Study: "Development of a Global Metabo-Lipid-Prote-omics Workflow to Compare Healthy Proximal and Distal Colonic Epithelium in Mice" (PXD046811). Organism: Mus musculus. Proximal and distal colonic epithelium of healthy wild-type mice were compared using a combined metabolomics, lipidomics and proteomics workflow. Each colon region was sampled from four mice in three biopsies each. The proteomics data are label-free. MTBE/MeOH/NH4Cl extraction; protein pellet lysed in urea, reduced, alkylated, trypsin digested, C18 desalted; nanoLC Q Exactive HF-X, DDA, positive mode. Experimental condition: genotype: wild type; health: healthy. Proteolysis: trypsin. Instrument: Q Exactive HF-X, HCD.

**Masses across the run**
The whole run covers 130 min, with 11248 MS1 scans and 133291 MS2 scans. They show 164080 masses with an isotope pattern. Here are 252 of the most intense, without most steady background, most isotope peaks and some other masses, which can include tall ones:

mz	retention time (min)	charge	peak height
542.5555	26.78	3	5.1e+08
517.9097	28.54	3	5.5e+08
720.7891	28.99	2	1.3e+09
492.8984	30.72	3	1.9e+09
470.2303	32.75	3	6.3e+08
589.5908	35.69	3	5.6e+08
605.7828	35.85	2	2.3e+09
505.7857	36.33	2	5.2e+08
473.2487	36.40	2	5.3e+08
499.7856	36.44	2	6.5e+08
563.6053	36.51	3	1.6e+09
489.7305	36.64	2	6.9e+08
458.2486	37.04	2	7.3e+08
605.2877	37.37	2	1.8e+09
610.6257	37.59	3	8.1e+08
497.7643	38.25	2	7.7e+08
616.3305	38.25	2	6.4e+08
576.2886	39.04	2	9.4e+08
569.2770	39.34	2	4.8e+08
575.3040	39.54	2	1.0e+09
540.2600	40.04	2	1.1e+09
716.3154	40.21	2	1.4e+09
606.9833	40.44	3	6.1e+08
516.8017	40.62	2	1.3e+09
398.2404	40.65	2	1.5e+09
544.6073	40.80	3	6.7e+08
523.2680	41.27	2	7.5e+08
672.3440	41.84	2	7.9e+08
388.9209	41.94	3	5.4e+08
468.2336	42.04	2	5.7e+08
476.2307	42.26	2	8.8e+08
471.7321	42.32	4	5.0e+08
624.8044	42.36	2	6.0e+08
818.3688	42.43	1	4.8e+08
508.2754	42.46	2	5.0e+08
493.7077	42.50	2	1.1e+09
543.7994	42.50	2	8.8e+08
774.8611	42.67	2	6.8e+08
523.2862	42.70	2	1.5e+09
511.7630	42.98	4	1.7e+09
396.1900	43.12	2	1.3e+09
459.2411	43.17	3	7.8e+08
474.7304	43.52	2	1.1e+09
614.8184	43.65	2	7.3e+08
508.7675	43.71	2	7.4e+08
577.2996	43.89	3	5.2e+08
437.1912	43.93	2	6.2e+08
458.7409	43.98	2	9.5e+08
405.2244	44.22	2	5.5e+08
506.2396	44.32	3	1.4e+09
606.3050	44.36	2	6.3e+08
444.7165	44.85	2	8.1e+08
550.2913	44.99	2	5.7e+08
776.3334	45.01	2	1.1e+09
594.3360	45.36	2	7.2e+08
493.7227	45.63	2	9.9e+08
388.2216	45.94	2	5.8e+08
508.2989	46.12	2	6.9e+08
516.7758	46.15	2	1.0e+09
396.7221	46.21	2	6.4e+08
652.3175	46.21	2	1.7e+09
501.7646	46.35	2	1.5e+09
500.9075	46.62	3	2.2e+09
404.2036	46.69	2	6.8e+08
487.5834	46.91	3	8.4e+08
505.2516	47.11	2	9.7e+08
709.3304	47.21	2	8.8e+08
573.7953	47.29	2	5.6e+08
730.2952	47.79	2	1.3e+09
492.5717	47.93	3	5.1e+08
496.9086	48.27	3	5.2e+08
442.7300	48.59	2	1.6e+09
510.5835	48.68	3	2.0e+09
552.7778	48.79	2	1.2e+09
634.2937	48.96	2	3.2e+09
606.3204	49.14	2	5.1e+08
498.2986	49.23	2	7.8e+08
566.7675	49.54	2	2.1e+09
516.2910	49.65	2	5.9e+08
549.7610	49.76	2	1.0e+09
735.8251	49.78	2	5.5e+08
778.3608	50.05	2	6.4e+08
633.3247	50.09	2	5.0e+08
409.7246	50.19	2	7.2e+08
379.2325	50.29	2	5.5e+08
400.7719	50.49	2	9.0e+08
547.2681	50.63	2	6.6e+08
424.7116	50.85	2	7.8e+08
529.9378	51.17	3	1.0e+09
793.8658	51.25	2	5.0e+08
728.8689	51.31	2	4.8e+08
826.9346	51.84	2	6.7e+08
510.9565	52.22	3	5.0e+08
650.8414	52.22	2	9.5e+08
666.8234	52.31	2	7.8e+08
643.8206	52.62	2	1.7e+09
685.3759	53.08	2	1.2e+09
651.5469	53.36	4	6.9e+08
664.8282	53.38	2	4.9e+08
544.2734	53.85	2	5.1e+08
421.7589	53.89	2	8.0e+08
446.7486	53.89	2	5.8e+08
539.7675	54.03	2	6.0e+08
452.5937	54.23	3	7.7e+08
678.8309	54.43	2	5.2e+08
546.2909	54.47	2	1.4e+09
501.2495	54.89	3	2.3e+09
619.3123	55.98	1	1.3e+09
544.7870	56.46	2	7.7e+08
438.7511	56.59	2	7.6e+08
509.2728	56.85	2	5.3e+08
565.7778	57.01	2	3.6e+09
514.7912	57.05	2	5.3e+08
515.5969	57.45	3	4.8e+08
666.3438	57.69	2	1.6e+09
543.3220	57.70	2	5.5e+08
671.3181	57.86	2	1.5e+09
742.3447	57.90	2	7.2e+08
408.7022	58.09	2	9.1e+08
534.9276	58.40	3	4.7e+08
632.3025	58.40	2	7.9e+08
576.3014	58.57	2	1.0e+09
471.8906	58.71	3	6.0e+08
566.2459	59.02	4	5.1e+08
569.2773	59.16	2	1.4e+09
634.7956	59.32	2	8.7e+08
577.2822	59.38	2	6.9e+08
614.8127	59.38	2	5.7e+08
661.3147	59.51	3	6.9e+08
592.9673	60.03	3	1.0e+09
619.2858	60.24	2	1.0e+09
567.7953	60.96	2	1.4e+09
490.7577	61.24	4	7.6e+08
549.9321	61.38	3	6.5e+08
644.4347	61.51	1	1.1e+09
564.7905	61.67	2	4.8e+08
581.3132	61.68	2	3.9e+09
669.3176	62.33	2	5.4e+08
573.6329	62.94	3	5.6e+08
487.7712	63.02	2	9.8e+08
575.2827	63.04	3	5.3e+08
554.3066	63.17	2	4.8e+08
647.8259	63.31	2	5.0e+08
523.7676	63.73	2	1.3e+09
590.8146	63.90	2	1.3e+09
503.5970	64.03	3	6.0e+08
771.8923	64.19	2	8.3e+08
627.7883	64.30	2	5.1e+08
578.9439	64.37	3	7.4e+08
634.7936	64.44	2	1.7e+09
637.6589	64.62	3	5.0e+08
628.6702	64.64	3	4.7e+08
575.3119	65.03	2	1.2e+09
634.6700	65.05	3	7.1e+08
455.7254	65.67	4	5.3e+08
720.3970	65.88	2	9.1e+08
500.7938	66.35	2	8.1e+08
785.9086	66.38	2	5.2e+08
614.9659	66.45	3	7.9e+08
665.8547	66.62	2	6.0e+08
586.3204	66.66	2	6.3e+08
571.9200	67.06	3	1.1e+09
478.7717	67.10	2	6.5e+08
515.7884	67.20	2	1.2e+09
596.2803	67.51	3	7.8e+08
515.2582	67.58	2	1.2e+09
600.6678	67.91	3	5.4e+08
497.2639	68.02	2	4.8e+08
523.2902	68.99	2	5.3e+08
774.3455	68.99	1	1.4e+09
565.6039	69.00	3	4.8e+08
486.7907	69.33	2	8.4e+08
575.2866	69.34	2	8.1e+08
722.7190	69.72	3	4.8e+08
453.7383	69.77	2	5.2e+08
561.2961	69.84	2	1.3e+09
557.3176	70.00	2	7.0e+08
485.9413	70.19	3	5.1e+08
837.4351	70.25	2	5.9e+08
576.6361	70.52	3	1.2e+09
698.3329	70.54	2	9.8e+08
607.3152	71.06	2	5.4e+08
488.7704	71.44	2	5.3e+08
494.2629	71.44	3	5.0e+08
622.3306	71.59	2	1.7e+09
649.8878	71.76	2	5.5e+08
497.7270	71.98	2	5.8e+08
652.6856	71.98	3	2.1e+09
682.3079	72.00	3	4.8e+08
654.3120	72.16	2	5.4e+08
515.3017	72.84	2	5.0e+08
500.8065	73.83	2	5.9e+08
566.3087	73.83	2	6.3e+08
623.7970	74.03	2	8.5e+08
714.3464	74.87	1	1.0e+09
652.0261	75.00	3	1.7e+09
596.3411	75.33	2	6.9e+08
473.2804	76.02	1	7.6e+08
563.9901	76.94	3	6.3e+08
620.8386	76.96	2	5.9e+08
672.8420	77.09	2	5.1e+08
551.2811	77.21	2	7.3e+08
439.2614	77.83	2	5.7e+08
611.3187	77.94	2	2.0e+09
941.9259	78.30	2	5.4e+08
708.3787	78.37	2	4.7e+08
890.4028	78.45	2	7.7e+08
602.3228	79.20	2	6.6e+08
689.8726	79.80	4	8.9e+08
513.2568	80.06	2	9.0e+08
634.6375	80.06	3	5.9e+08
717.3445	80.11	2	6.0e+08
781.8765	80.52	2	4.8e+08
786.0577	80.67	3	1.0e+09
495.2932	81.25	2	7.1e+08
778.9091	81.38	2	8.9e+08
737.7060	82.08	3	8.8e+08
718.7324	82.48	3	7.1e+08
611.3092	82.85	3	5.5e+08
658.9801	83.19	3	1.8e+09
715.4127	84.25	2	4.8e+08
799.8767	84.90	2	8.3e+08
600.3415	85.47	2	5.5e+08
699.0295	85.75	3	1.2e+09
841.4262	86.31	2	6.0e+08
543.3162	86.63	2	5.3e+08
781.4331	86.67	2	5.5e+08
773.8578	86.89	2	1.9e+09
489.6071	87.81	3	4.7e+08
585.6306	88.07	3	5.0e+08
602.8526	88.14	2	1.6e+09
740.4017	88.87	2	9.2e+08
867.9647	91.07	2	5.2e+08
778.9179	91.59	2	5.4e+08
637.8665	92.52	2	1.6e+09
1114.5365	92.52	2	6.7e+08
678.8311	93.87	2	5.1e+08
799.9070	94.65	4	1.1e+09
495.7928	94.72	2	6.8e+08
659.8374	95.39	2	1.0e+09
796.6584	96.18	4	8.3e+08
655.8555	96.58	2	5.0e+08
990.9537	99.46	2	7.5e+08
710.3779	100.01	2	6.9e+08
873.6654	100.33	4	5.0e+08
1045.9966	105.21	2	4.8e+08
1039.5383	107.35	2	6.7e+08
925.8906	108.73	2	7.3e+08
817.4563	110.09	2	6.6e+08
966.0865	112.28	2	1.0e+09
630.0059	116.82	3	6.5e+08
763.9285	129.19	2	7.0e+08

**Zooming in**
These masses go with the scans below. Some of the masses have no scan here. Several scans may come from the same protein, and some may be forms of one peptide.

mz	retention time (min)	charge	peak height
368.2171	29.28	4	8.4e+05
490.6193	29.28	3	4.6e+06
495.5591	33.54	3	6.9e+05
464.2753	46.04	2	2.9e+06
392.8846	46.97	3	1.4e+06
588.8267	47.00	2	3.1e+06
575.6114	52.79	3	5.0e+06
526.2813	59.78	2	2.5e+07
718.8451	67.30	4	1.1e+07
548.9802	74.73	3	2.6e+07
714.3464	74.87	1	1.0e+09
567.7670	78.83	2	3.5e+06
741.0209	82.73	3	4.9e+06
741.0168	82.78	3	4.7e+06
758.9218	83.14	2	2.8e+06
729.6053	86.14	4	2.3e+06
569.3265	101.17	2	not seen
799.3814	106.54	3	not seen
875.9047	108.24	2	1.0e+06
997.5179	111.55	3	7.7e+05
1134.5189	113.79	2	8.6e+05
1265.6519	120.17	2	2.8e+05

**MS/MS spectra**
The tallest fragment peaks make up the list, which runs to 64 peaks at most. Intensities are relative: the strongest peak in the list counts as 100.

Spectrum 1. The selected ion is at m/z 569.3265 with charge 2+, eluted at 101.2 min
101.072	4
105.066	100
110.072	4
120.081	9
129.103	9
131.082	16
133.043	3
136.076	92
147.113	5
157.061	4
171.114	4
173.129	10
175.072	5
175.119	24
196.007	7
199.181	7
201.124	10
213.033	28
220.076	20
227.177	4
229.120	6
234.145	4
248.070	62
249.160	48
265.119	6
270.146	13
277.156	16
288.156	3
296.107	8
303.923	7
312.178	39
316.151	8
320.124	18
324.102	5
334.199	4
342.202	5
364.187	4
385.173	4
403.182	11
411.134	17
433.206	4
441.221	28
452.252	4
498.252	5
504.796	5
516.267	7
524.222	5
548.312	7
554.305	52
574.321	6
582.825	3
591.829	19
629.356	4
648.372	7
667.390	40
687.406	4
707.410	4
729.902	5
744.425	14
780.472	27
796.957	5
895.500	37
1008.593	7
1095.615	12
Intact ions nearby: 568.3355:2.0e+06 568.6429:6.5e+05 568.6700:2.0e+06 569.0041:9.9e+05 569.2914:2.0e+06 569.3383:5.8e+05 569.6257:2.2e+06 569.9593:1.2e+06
Matches:
- EILDHLNRK (25%)
Fragment matches:
imm(H)	110.072
y1-H2O	129.103
y1	147.113
y5++	334.199
y8++	504.796
y5	667.390
y7	895.500
y8	1008.593

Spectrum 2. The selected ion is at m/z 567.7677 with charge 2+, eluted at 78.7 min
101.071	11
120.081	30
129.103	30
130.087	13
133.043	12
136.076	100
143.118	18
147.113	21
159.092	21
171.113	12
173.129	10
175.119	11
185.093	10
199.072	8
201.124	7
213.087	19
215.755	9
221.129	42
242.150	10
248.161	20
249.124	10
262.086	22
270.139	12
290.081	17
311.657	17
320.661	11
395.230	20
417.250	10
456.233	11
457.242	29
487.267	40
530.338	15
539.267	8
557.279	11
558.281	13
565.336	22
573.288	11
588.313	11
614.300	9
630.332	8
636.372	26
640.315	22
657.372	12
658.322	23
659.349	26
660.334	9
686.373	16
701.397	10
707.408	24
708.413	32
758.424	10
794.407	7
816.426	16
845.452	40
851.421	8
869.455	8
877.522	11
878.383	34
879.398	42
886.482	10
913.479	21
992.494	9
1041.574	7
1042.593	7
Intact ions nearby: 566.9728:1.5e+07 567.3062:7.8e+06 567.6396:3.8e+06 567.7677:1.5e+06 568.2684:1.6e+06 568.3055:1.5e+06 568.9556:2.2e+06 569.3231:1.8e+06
Matches:
- C[Carbamidomethyl]EWELLER (90%)
Fragment matches:
a1	133.043
imm(W)	159.092
y1	175.119
a2	262.086
b2	290.081
y3	417.250
y6	845.452
Apparently also in the isolation window: RANNTTYGLAAGLFTK [z=3] - y1 147.113, y2 248.161, y3 395.230, b4 456.233, b5 557.279, y5 565.336, y6 636.372, y7 707.408, y9 877.522

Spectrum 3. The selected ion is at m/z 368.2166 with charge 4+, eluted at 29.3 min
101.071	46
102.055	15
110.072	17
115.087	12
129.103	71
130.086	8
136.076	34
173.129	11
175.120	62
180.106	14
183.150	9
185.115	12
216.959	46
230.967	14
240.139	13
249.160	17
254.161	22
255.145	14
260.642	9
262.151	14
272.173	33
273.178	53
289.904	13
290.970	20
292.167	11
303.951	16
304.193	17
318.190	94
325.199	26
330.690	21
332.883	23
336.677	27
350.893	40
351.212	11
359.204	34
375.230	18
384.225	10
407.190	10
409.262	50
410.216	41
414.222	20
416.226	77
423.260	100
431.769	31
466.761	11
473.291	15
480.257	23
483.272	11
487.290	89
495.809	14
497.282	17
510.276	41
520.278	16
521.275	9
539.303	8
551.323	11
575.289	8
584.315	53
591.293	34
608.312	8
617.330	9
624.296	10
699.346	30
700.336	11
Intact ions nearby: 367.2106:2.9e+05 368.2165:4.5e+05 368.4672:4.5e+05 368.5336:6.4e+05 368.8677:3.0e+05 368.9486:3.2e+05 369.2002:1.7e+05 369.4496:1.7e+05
Matches:
- RRPPQPIQQPPR (99%)
Fragment matches:
imm(Q)	101.071
y1	175.120
y3++	185.115
b4++	254.161
y2-NH3	255.145
y2	272.173
b5++	318.190
b8+++	325.199
y3-H2O	351.212
b7++	423.260
y4-NH3	480.257
b8++	487.290
y4	497.282
b9++	551.323
y5-NH3	608.312
Apparently also in the isolation window: LYKDPAGPSR [z=3] - y2 262.151, y3 359.204, y4 416.226, b4 520.278, y6 584.315, b5 617.330, y7 699.346

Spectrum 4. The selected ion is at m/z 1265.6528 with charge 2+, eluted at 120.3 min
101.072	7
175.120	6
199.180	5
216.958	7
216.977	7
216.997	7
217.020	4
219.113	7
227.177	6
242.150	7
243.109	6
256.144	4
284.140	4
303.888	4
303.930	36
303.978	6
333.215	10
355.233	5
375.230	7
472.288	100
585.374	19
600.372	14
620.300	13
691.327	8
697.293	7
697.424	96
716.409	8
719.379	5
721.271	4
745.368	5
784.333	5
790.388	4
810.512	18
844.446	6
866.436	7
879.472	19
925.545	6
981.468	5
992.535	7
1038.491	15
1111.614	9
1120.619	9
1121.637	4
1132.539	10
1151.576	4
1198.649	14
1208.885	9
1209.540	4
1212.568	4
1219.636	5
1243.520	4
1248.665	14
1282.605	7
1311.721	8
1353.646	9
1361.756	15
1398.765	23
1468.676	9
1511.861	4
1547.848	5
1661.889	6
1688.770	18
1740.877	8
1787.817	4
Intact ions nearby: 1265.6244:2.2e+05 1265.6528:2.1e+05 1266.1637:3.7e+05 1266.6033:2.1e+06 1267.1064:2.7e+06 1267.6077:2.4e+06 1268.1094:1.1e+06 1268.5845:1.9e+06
Matches:
- FALQC[Carbamidomethyl]AVDNISLSWDLPPGLSVK (99%)
Fragment matches:
imm(Q)	101.072
b2	219.113
y3	333.215
y6	600.372
b6	691.327
y7	697.424
b7	790.388
y8	810.512
y9	925.545
y10	1111.614
b10	1132.539
y11	1198.649
y12	1311.721
y13	1398.765
y14	1511.861
Apparently also in the isolation window: ILQSSSEVGYDAMLGDFVNMVEK [z=2] - b2 227.177, b3 355.233, y6 719.379, b8 844.446, y8 981.468, y9 1038.491, y10 1151.576, y13 1468.676, y15 1688.770

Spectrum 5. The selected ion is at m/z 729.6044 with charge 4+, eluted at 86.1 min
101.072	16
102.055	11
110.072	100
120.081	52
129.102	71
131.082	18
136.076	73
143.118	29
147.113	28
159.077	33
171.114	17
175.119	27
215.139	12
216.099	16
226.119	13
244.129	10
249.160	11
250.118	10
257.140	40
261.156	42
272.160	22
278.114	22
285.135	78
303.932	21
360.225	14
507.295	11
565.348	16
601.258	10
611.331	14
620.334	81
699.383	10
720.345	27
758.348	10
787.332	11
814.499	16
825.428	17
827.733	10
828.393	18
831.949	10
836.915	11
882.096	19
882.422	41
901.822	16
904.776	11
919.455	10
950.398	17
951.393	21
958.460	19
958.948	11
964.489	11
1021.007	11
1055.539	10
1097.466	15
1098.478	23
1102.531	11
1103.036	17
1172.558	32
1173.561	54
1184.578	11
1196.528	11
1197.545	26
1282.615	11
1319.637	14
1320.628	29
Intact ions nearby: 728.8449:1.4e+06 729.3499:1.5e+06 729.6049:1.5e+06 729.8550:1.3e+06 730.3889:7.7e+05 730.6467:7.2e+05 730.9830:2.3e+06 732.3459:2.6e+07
Matches:
- TGLYNYYDDEKEKLQMVEMPLAHK (90%)
Fragment matches:
imm(Q)	101.072
imm(E)	102.055
imm(H)	110.072
y1-H2O	129.102
a2	131.082
imm(Y)	136.076
y1	147.113
b2	159.077
b3	272.160
y5	565.348
y7	825.428
y20+++	827.733
y21+++	882.096
y17++	1021.007
y9	1055.539
y18++	1102.531
y18++ M+1	1103.036

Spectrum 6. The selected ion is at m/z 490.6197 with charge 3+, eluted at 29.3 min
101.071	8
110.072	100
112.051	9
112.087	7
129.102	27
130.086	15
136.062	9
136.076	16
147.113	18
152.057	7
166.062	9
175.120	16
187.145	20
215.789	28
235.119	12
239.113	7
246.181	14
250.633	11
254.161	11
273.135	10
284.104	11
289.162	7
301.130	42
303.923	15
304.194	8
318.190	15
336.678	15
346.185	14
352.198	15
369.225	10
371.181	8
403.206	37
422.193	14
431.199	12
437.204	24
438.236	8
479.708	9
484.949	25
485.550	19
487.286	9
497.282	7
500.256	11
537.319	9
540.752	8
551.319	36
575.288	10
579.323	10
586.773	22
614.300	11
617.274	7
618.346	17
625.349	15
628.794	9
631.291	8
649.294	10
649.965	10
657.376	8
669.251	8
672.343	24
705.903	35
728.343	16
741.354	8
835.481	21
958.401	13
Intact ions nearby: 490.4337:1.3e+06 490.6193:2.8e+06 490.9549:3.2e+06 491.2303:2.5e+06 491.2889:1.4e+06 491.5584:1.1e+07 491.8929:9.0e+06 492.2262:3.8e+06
Same neutral mass as scan 3, in a different charge state and at about the same time. Recurring here: scan 3's b4++, b5++, b8++, b9++, y1 and y4.
Matches:
- RRPPQPIQQPPR (99%)
Fragment matches:
imm(Q)	101.071
imm(R-NH3)	112.087
y1	175.120
b4++	254.161
b5++	318.190
y3-NH3	352.198
y3	369.225
parent-NH3+++	484.949
b8++	487.286
y4	497.282
b9++	551.319
y10++	579.323
b5-NH3	618.346
y5	625.349
y11++	657.376
y7	835.481
Apparently also in the isolation window: VSTHDQELGHLNNHHNGGPGGGGR [z=5] - y3 289.162, y4 346.185, y5 403.206, y6 500.256, y8 614.300, y9 728.343

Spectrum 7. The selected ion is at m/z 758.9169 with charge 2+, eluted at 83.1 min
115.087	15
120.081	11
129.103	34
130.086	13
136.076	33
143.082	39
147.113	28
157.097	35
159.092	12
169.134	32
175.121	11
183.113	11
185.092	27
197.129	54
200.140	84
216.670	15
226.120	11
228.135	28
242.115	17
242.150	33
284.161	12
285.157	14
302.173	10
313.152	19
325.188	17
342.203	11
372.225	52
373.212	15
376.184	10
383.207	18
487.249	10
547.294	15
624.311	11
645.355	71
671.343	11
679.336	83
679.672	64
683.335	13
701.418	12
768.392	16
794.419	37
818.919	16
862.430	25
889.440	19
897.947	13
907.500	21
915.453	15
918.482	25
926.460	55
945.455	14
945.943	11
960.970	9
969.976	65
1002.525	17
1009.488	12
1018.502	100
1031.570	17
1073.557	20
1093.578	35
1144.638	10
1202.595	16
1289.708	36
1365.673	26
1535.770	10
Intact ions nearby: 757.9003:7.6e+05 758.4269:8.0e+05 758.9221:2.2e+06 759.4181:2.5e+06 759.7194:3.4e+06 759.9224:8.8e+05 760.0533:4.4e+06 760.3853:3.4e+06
Matches:
- NLPVWIGLHDPQK (99%)
Fragment matches:
y1-H2O	129.103
y1-NH3	130.086
y1	147.113
imm(W)	159.092
a2	200.140
b2	228.135
b3	325.188
y3	372.225
internal PVW	383.207
y4	487.249
y9++	547.294
y5	624.311
y11++	645.355
y7	794.419
y8	907.500
y9	1093.578
y11	1289.708

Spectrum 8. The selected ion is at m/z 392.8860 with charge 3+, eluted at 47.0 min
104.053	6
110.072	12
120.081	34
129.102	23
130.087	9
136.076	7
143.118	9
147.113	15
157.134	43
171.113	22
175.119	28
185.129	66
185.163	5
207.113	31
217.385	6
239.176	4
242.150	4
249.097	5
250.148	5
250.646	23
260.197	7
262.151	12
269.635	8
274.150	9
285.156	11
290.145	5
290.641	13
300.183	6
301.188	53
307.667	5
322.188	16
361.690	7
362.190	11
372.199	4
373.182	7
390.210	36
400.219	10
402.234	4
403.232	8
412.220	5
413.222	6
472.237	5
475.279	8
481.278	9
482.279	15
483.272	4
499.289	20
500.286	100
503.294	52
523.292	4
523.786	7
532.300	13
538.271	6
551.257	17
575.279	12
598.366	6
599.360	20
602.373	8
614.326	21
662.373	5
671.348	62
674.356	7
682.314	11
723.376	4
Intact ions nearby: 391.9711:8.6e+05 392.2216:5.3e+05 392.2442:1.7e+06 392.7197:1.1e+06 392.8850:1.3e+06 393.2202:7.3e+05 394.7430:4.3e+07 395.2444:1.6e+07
Matches:
- MKDSLVLQSR (99%)
Fragment matches:
imm(M)	104.053
y1	175.119
y2	262.151
y3-H2O	372.199
y3-NH3	373.182
y3	390.210
y4	503.294
b6	674.356

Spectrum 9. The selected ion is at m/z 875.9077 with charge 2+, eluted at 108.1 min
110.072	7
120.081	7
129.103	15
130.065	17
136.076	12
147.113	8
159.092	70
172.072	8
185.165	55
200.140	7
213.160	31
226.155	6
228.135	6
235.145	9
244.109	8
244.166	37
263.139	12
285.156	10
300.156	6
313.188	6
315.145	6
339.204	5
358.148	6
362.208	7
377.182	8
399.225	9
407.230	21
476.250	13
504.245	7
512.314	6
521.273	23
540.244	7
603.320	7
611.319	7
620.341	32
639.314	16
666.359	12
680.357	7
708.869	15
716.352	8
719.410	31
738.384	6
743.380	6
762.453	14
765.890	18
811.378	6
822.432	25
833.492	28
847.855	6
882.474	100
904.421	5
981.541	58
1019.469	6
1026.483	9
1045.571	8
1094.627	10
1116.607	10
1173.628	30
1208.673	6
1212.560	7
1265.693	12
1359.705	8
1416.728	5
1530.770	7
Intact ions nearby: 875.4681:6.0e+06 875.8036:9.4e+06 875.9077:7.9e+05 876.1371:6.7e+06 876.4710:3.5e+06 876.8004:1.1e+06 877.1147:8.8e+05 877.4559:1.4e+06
Matches:
- [Gln->pyro-Glu]-QLWQWTDGSTNLYR (60%)
- KADSDSEDKGEESKPK via the M+1 peak (10%)
More than one peptide fits the precursor and some of the fragments.
Fragment matches under the best match:
imm(Y)	136.076
imm(W)	159.092
y5	666.359
y13-H2O++	811.378
y9	1026.483
y10	1212.560
Apparently also in the isolation window: LVEGILHAPDAGWGNLVYVVNYPK [z=3] - y1 147.113, b2 213.160, y2 244.166, b4 399.225, y3 407.230, y4 521.273, y5 620.341, y6 719.410, b7 762.453, b8 833.492, y7 882.474, y8 981.541, b10 1045.571, y9 1094.627, b11 1116.607, b12 1173.628, y10 1208.673, y11 1265.693, b13 1359.705, b14 1416.728, b15 1530.770

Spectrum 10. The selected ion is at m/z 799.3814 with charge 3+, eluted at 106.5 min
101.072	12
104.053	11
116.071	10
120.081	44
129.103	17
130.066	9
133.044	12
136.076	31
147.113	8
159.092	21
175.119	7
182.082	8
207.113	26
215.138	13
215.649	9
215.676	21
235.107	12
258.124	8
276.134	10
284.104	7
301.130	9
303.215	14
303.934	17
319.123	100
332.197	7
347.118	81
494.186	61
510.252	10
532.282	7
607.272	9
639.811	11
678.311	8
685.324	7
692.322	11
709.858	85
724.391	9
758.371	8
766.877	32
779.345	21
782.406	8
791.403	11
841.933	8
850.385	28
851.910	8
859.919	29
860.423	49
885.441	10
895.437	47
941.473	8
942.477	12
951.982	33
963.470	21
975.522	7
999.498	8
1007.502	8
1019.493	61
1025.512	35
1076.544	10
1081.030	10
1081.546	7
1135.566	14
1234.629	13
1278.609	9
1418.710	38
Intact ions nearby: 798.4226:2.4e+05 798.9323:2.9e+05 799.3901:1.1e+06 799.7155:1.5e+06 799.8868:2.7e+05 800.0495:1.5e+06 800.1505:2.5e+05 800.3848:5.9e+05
Matches:
- C[Carbamidomethyl]WFLAWNPSGTLLASC[Carbamidomethyl]GGDRK (99%)
Fragment matches:
imm(F)	120.081
y1-H2O	129.103
a1	133.044
y1	147.113
imm(W)	159.092
internal TL	215.138
internal AW	258.124
internal WN	301.130
y2	303.215
a2	319.123
internal FLA	332.197
b2	347.118
b3	494.186
y5	532.282
b4	607.272
b5	678.311
y6	692.322
y14++	709.858
y15-NH3++	758.371
y15++	766.877
y7	779.345
y8	850.385
y16++	859.919
y16++ M+1	860.423
y17++	895.437
y18++	951.982
y9	963.470
y19++	1025.512
y10	1076.544
y12	1234.629
y14	1418.710

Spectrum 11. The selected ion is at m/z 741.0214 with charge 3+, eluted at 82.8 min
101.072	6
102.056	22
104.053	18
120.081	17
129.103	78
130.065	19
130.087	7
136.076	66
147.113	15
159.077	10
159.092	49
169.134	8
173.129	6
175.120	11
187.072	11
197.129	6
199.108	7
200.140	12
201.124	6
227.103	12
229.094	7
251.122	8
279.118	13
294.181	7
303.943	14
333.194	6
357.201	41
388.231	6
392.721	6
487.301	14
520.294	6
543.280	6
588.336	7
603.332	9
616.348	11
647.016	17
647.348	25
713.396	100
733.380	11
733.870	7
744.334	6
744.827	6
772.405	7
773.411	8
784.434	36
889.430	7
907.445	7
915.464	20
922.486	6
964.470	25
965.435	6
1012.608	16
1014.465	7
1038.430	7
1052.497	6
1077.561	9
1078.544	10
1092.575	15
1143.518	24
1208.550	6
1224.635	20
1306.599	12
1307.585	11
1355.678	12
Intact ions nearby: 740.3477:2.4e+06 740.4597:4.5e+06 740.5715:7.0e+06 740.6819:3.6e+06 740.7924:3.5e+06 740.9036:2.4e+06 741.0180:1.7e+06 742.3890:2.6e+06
Matches:
- KAYSFC[Carbamidomethyl]GTVEYMAPEVVNR (99%)
Fragment matches:
imm(E)	102.056
imm(M)	104.053
imm(F)	120.081
imm(Y)	136.076
internal GT	159.077
internal TV-CO	173.129
y1	175.120
internal PE-CO	199.108
b2	200.140
internal TV	201.124
internal PE	227.103
y6++	357.201
y3	388.231
y7++	392.721
y4	487.301
y5	616.348
y6	713.396
y7	784.434
y8	915.464
b9	1014.465
y9	1078.544
b10	1143.518
b11	1306.599

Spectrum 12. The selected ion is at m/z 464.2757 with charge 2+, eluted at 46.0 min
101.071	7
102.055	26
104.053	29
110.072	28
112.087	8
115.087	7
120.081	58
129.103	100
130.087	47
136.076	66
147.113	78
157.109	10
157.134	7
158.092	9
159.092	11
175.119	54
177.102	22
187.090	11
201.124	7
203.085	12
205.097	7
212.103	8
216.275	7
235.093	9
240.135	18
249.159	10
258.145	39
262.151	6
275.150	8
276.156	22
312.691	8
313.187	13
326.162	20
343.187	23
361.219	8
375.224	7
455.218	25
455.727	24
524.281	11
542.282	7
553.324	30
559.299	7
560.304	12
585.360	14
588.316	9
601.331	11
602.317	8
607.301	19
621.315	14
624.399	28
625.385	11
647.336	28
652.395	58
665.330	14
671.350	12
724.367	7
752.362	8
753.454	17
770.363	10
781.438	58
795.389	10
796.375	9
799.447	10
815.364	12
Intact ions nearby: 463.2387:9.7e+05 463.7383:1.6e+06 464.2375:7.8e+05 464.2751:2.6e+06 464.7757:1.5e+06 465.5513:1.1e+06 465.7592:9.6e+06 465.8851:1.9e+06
Matches:
- WRPLVEK (98%)
Fragment matches:
imm(E)	102.055
imm(R-NH3)	112.087
y1-H2O	129.103
y1-NH3	130.087
y1	147.113
imm(W)	159.092
y2-H2O	258.145
y2	276.156
b2-NH3	326.162
b2	343.187
y3	375.224
b4	553.324
y5	585.360
a5	624.399
b5	652.395
b6	781.438

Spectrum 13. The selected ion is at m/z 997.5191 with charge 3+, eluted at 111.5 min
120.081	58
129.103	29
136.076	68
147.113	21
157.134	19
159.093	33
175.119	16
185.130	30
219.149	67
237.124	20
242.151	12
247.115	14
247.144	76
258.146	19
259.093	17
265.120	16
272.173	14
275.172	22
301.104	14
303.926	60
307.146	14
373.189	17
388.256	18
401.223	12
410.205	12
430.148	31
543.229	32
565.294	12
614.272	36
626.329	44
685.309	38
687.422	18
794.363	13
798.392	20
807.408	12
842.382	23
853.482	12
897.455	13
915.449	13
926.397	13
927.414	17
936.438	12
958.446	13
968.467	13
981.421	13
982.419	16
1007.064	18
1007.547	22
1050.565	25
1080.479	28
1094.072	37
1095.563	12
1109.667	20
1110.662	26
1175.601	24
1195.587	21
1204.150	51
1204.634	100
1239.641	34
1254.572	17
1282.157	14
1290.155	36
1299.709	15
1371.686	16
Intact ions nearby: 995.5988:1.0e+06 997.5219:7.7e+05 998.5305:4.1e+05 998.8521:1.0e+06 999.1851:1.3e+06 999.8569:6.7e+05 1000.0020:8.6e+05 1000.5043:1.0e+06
Matches:
- VFYTAGYSSPFQLLDRNNEVWLIQK via the M+2 peak (99%)
Fragment matches:
imm(F)	120.081
y1-H2O	129.103
imm(Y)	136.076
y1	147.113
imm(W)	159.093
a2	219.149
b2	247.144
y2-NH3	258.146
y2	275.172
internal PFQ	373.189
y3	388.256
b3	410.205
y5	687.422
b9-H2O	958.446
y16++	1007.064
y17++	1050.565
y18++	1094.072
y19++	1175.601
y20-NH3++	1195.587
y21++	1239.641
y22++	1290.155
y10	1299.709
y23++	1371.686

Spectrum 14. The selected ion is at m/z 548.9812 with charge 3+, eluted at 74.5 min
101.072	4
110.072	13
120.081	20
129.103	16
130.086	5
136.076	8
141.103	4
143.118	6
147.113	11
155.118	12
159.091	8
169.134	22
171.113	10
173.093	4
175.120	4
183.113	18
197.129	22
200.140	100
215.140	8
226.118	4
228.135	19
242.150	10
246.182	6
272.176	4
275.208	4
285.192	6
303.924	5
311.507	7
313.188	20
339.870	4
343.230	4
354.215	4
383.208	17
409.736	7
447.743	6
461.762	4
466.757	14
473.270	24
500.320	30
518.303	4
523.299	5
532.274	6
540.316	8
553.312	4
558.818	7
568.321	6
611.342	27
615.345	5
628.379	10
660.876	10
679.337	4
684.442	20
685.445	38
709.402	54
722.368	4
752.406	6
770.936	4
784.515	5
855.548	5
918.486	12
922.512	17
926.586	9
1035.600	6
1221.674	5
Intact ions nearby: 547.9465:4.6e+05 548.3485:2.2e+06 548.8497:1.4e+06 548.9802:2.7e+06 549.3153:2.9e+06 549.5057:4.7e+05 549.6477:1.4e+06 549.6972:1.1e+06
Compared with scan 7, the neutral mass is about 128.10 Da heavier. Shared peaks include scan 7's b2 and y1. Moved by the same mass: scan 7's y3 to 500.320 (y4 here), y4 to 615.345 (y5 here), y5 to 752.406 (y6 here), y7 to 922.512 (y8 here), y8 to 1035.600 (y9 here).
Matches:
- NLPVWIGLHDPQKK (99%)
Fragment matches:
imm(Q)	101.072
imm(H)	110.072
y1-H2O	129.103
y1-NH3	130.086
internal IG-CO	143.118
y1	147.113
imm(W)	159.091
internal PV-CO	169.134
internal IG	171.113
internal PV	197.129
a2	200.140
internal PQ	226.118
b2	228.135
y4-NH3++	242.150
y2	275.208
internal PQK	354.215
internal PVW	383.208
y8++	461.762
y12+++	473.270
y4	500.320
y9++	518.303
internal PVWIG	553.312
y10++	611.342
y5	615.345
y11++	660.876
y12++	709.402
y6	752.406
y8	922.512
y9	1035.600
y10	1221.674

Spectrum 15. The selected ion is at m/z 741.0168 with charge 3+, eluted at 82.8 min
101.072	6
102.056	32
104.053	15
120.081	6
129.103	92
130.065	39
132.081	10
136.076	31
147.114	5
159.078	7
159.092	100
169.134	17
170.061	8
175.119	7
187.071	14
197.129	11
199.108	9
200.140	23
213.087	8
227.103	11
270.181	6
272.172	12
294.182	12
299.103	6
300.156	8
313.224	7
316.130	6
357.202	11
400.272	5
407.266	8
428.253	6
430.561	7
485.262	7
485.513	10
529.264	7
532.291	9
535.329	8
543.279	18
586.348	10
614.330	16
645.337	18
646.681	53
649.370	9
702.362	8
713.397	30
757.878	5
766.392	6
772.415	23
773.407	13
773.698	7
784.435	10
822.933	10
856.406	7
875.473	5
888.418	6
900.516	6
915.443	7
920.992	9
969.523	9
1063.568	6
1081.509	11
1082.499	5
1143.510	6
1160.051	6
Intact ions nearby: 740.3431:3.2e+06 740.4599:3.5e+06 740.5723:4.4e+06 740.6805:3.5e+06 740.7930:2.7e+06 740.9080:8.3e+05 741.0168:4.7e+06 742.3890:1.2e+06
The same precursor as scan 11 and at about the same time. The peaks in common include that scan's b2, b10, y1, y6, y6++ and y7.
Matches:
- KAYSFC[Carbamidomethyl]GTVEYMAPEVVNR (90%)
Fragment matches:
imm(E)	102.056
imm(M)	104.053
imm(F)	120.081
imm(Y)	136.076
y1	175.119
b2	200.140
y6++	357.202
y6	713.397
y7	784.435
b10	1143.510

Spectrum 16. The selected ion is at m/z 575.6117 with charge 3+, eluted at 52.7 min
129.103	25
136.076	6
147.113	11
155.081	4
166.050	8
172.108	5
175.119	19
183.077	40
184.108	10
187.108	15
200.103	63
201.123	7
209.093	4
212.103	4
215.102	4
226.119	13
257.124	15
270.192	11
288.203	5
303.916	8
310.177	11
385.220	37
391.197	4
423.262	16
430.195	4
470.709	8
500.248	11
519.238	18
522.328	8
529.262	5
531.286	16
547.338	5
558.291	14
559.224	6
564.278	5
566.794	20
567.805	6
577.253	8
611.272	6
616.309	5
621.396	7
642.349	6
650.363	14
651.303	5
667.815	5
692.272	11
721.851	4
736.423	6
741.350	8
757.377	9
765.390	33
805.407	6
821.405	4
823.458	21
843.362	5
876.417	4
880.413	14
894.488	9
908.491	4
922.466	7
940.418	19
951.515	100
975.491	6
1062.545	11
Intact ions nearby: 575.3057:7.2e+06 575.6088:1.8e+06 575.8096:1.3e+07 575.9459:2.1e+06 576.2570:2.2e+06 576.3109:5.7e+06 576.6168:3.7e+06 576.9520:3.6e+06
Matches:
- DKFLTWNKN[Deamidated]GC[Carbamidomethyl]ANR (85%)
Fragment matches:
y1	175.119
b2-H2O	226.119
b3	391.197
y5	577.253
y10++	611.272
y11++	667.815
y6	692.272
y12++	741.350
y13++	805.407

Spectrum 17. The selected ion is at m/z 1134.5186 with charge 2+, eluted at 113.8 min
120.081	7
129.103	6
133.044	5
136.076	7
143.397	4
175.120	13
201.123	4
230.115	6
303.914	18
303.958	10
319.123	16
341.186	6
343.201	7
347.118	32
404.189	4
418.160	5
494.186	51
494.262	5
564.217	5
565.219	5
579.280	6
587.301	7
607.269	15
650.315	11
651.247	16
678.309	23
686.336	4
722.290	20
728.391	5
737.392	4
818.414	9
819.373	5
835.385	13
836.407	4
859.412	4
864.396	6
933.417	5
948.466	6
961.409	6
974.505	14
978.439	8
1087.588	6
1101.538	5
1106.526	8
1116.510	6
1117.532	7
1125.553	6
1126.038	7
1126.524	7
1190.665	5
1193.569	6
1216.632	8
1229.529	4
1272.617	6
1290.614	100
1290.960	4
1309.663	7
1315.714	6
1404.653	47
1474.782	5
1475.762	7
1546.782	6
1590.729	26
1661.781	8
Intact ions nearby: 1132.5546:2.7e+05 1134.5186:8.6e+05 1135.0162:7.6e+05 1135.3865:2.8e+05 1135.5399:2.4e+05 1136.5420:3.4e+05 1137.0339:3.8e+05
Against scan 10, this peptide measures about 128.10 Da lighter. The peaks in common include that scan's b2, b3, b4 and b5. Moved by the same mass: scan 10's y2 to 175.120 (y1 here), y5 to 404.189 (y4 here), y6 to 564.217 (y5 here), y7 to 651.247 (y6 here), y8 to 722.290 (y7 here).
Matches:
- C[Carbamidomethyl]WFLAWNPSGTLLASC[Carbamidomethyl]GGDR (99%)
Fragment matches:
imm(F)	120.081
a1	133.044
y1	175.120
a2	319.123
b2	347.118
y4	404.189
b3	494.186
y5	564.217
a4	579.280
b4	607.269
a5	650.315
y6	651.247
b5	678.309
y7	722.290
y8	835.385
b6	864.396
y9	948.466
b7-NH3	961.409
b7	978.439
y11	1106.526
y12	1193.569
y13-H2O	1272.617
y13	1290.614
y14	1404.653
b13	1546.782
y15	1590.729
y16	1661.781

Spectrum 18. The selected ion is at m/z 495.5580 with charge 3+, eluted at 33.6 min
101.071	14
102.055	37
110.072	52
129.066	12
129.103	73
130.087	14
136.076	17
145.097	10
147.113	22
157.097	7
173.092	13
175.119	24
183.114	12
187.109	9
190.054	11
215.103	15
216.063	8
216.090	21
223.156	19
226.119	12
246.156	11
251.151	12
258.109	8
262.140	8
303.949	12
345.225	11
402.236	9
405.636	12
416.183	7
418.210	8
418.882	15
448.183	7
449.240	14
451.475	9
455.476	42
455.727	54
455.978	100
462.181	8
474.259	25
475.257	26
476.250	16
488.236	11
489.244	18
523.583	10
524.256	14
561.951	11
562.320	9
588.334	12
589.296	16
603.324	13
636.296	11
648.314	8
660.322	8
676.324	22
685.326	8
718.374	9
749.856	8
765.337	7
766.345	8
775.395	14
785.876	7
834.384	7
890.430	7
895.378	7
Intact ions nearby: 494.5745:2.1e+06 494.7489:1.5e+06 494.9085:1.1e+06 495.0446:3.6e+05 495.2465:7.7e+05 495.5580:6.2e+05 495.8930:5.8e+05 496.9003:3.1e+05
Matches:
- [Acetyl]-M[Oxidation]EHHC[Carbamidomethyl]GLITSNK (90%)
Fragment matches:
imm(E)	102.055
imm(H)	110.072
y1-H2O	129.103
y1-NH3	130.087
y1	147.113
b1	190.054
b6++	405.636
y4	449.240
b7++	462.181
y5	562.320
y11++	648.314

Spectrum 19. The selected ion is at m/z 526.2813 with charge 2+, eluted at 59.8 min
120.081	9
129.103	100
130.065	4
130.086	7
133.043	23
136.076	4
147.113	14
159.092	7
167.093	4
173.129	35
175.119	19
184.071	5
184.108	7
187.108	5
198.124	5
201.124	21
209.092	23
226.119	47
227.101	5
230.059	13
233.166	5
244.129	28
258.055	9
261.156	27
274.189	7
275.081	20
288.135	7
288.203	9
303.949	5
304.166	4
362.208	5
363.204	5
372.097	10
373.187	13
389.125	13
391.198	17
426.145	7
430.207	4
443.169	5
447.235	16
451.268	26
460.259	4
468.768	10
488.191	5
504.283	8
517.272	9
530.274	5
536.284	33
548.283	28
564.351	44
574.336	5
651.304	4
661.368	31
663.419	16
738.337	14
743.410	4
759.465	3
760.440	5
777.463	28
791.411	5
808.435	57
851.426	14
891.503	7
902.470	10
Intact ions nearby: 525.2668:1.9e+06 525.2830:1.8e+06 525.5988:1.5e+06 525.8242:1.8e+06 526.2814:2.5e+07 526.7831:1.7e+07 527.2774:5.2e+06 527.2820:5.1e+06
Matches:
- DKFLTWNK (99%)
Fragment matches:
imm(F)	120.081
y1-H2O	129.103
y1-NH3	130.086
y1	147.113
imm(W)	159.092
b2-H2O	226.119
b2-NH3	227.101
b2	244.129
y2	261.156
internal FLT	362.208
a3	363.204
b3-H2O	373.187
b3	391.198
y3-NH3	430.207
y3	447.235
y7-NH3++	460.259
y7++	468.768
b4	504.283
y4-H2O	530.274
y4	548.283
y5	661.368
b6	791.411
y6	808.435
Apparently also in the isolation window: C[Carbamidomethyl]NNVLYIR [z=2] - y1 175.119, b2 275.081, y2 288.203, b3 389.125, y3 451.268, b4 488.191, y4 564.351, y5 663.419, y6 777.463, y7 891.503

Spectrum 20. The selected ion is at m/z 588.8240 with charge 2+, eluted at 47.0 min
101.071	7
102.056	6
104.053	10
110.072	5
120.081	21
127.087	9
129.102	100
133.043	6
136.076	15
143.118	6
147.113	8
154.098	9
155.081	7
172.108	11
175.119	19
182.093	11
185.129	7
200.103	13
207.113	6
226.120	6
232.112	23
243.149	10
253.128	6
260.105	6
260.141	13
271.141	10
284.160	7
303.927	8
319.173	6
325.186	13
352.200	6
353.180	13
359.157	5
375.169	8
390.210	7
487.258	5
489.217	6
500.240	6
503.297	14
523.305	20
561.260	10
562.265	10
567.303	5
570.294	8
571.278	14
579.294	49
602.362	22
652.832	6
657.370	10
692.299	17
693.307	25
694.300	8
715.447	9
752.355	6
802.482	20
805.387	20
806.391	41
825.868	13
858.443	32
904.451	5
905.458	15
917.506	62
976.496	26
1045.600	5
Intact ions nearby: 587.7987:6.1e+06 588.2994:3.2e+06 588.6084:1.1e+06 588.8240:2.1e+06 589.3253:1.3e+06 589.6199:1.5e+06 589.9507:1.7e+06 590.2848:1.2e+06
The same neutral mass as scan 8, at another charge and at about the same time. The peaks in common include scan 8's y1, y3 and y4.
Matches:
- MKDSLVLQSR (99%)
Fragment matches:
imm(Q)	101.071
imm(M)	104.053
y1	175.119
b2	260.141
b3	375.169
y3	390.210
y4	503.297
y9++	523.305
y5	602.362
y6	715.447
y7	802.482
y8	917.506
y9	1045.600
Apparently also in the isolation window: QAAVLMEQER [z=2] - b2 200.103, b3 271.141, y4 561.260, y5 692.299, y6 805.387, y7 904.451

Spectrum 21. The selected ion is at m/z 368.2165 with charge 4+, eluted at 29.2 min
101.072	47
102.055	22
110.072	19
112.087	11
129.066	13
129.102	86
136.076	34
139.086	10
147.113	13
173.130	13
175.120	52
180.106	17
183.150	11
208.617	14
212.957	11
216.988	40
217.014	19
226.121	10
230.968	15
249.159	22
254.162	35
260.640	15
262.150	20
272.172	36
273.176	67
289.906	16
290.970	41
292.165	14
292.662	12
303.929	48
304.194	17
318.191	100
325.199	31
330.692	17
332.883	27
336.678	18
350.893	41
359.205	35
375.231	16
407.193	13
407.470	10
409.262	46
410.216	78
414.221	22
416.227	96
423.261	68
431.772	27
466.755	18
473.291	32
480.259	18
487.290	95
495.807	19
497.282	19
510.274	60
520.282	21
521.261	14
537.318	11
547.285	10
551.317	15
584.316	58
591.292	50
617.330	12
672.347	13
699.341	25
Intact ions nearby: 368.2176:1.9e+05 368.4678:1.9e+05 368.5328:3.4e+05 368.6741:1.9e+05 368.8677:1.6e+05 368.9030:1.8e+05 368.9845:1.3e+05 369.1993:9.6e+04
Same neutral mass as scan 6, at another charge and at about the same time. Shared peaks include that scan's b4++, b5++, b8++, b9++, y1 and y4.
Matches:
- RRPPQPIQQPPR (99%)
Fragment matches:
imm(Q)	101.072
imm(R-NH3)	112.087
y1	175.120
b4++	254.162
y2	272.172
b5++	318.191
b8+++	325.199
b7++	423.261
y4-NH3	480.259
b8++	487.290
y4	497.282
b9++	551.317
Apparently also in the isolation window: LYKDPAGPSR [z=3] - y2 262.150, y3 359.205, y4 416.227, b4 520.282, y6 584.316, b5 617.330, y7 699.341

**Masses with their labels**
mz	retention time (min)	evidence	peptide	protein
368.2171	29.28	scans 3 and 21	RRPPQPIQQPPR	Adam10
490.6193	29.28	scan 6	RRPPQPIQQPPR	Adam10
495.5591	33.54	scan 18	[Acetyl]-M[Oxidation]EHHC[Carbamidomethyl]GLITSNK	Vwa5a
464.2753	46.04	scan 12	WRPLVEK	Uqcc1
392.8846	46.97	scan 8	MKDSLVLQSR	Ciao1
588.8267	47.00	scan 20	MKDSLVLQSR	Ciao1
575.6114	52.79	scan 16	DKFLTWNKN[Deamidated]GC[Carbamidomethyl]ANR	Reg4
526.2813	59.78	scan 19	DKFLTWNK	Reg4
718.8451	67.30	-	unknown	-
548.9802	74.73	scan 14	NLPVWIGLHDPQKK	Reg4
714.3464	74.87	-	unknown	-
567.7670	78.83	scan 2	C[Carbamidomethyl]EWELLER	Vwa5a
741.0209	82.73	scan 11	KAYSFC[Carbamidomethyl]GTVEYMAPEVVNR	Rps6ka3 (or a close relative)
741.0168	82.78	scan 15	KAYSFC[Carbamidomethyl]GTVEYMAPEVVNR	Rps6ka3 (or a close relative)
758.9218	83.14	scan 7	NLPVWIGLHDPQK	Reg4
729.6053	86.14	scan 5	TGLYNYYDDEKEKLQMVEMPLAHK	Serpinh1
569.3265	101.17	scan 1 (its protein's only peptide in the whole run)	EILDHLNRK (only a guess)	Phldb2, if the peptide is right (rests on one peptide)
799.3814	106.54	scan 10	C[Carbamidomethyl]WFLAWNPSGTLLASC[Carbamidomethyl]GGDRK	Ciao1
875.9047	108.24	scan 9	[Gln->pyro-Glu]-QLWQWTDGSTNLYR (uncertain)	Reg4, if the peptide is right
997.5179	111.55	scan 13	VFYTAGYSSPFQLLDRNNEVWLIQK via the M+2 peak	Hebp2
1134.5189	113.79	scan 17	C[Carbamidomethyl]WFLAWNPSGTLLASC[Carbamidomethyl]GGDR	Ciao1
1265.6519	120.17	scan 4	FALQC[Carbamidomethyl]AVDNISLSWDLPPGLSVK	Vwa5a

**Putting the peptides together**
- Scans 2, 4 and 18: 3 peptides of von Willebrand factor A domain-containing protein 5A (Vwa5a, Q99KC8). These scans cover residues 1-12, 460-482 and 750-757 of its 793 residues.
- Scans 7, 14, 16 and 19: 4 peptides of Regenerating islet-derived protein 4 (Reg4, Q9D8G5). These scans cover residues 88-101 and 135-148 of its 157 residues. Scan 9 may belong here too.
- Scans 8, 10, 17 and 20: 3 peptides of Probable cytosolic iron-sulfur protein assembly protein CIAO1 (Ciao1, Q99KN2). These scans cover residues 1-10 and 19-39 of its 339 residues.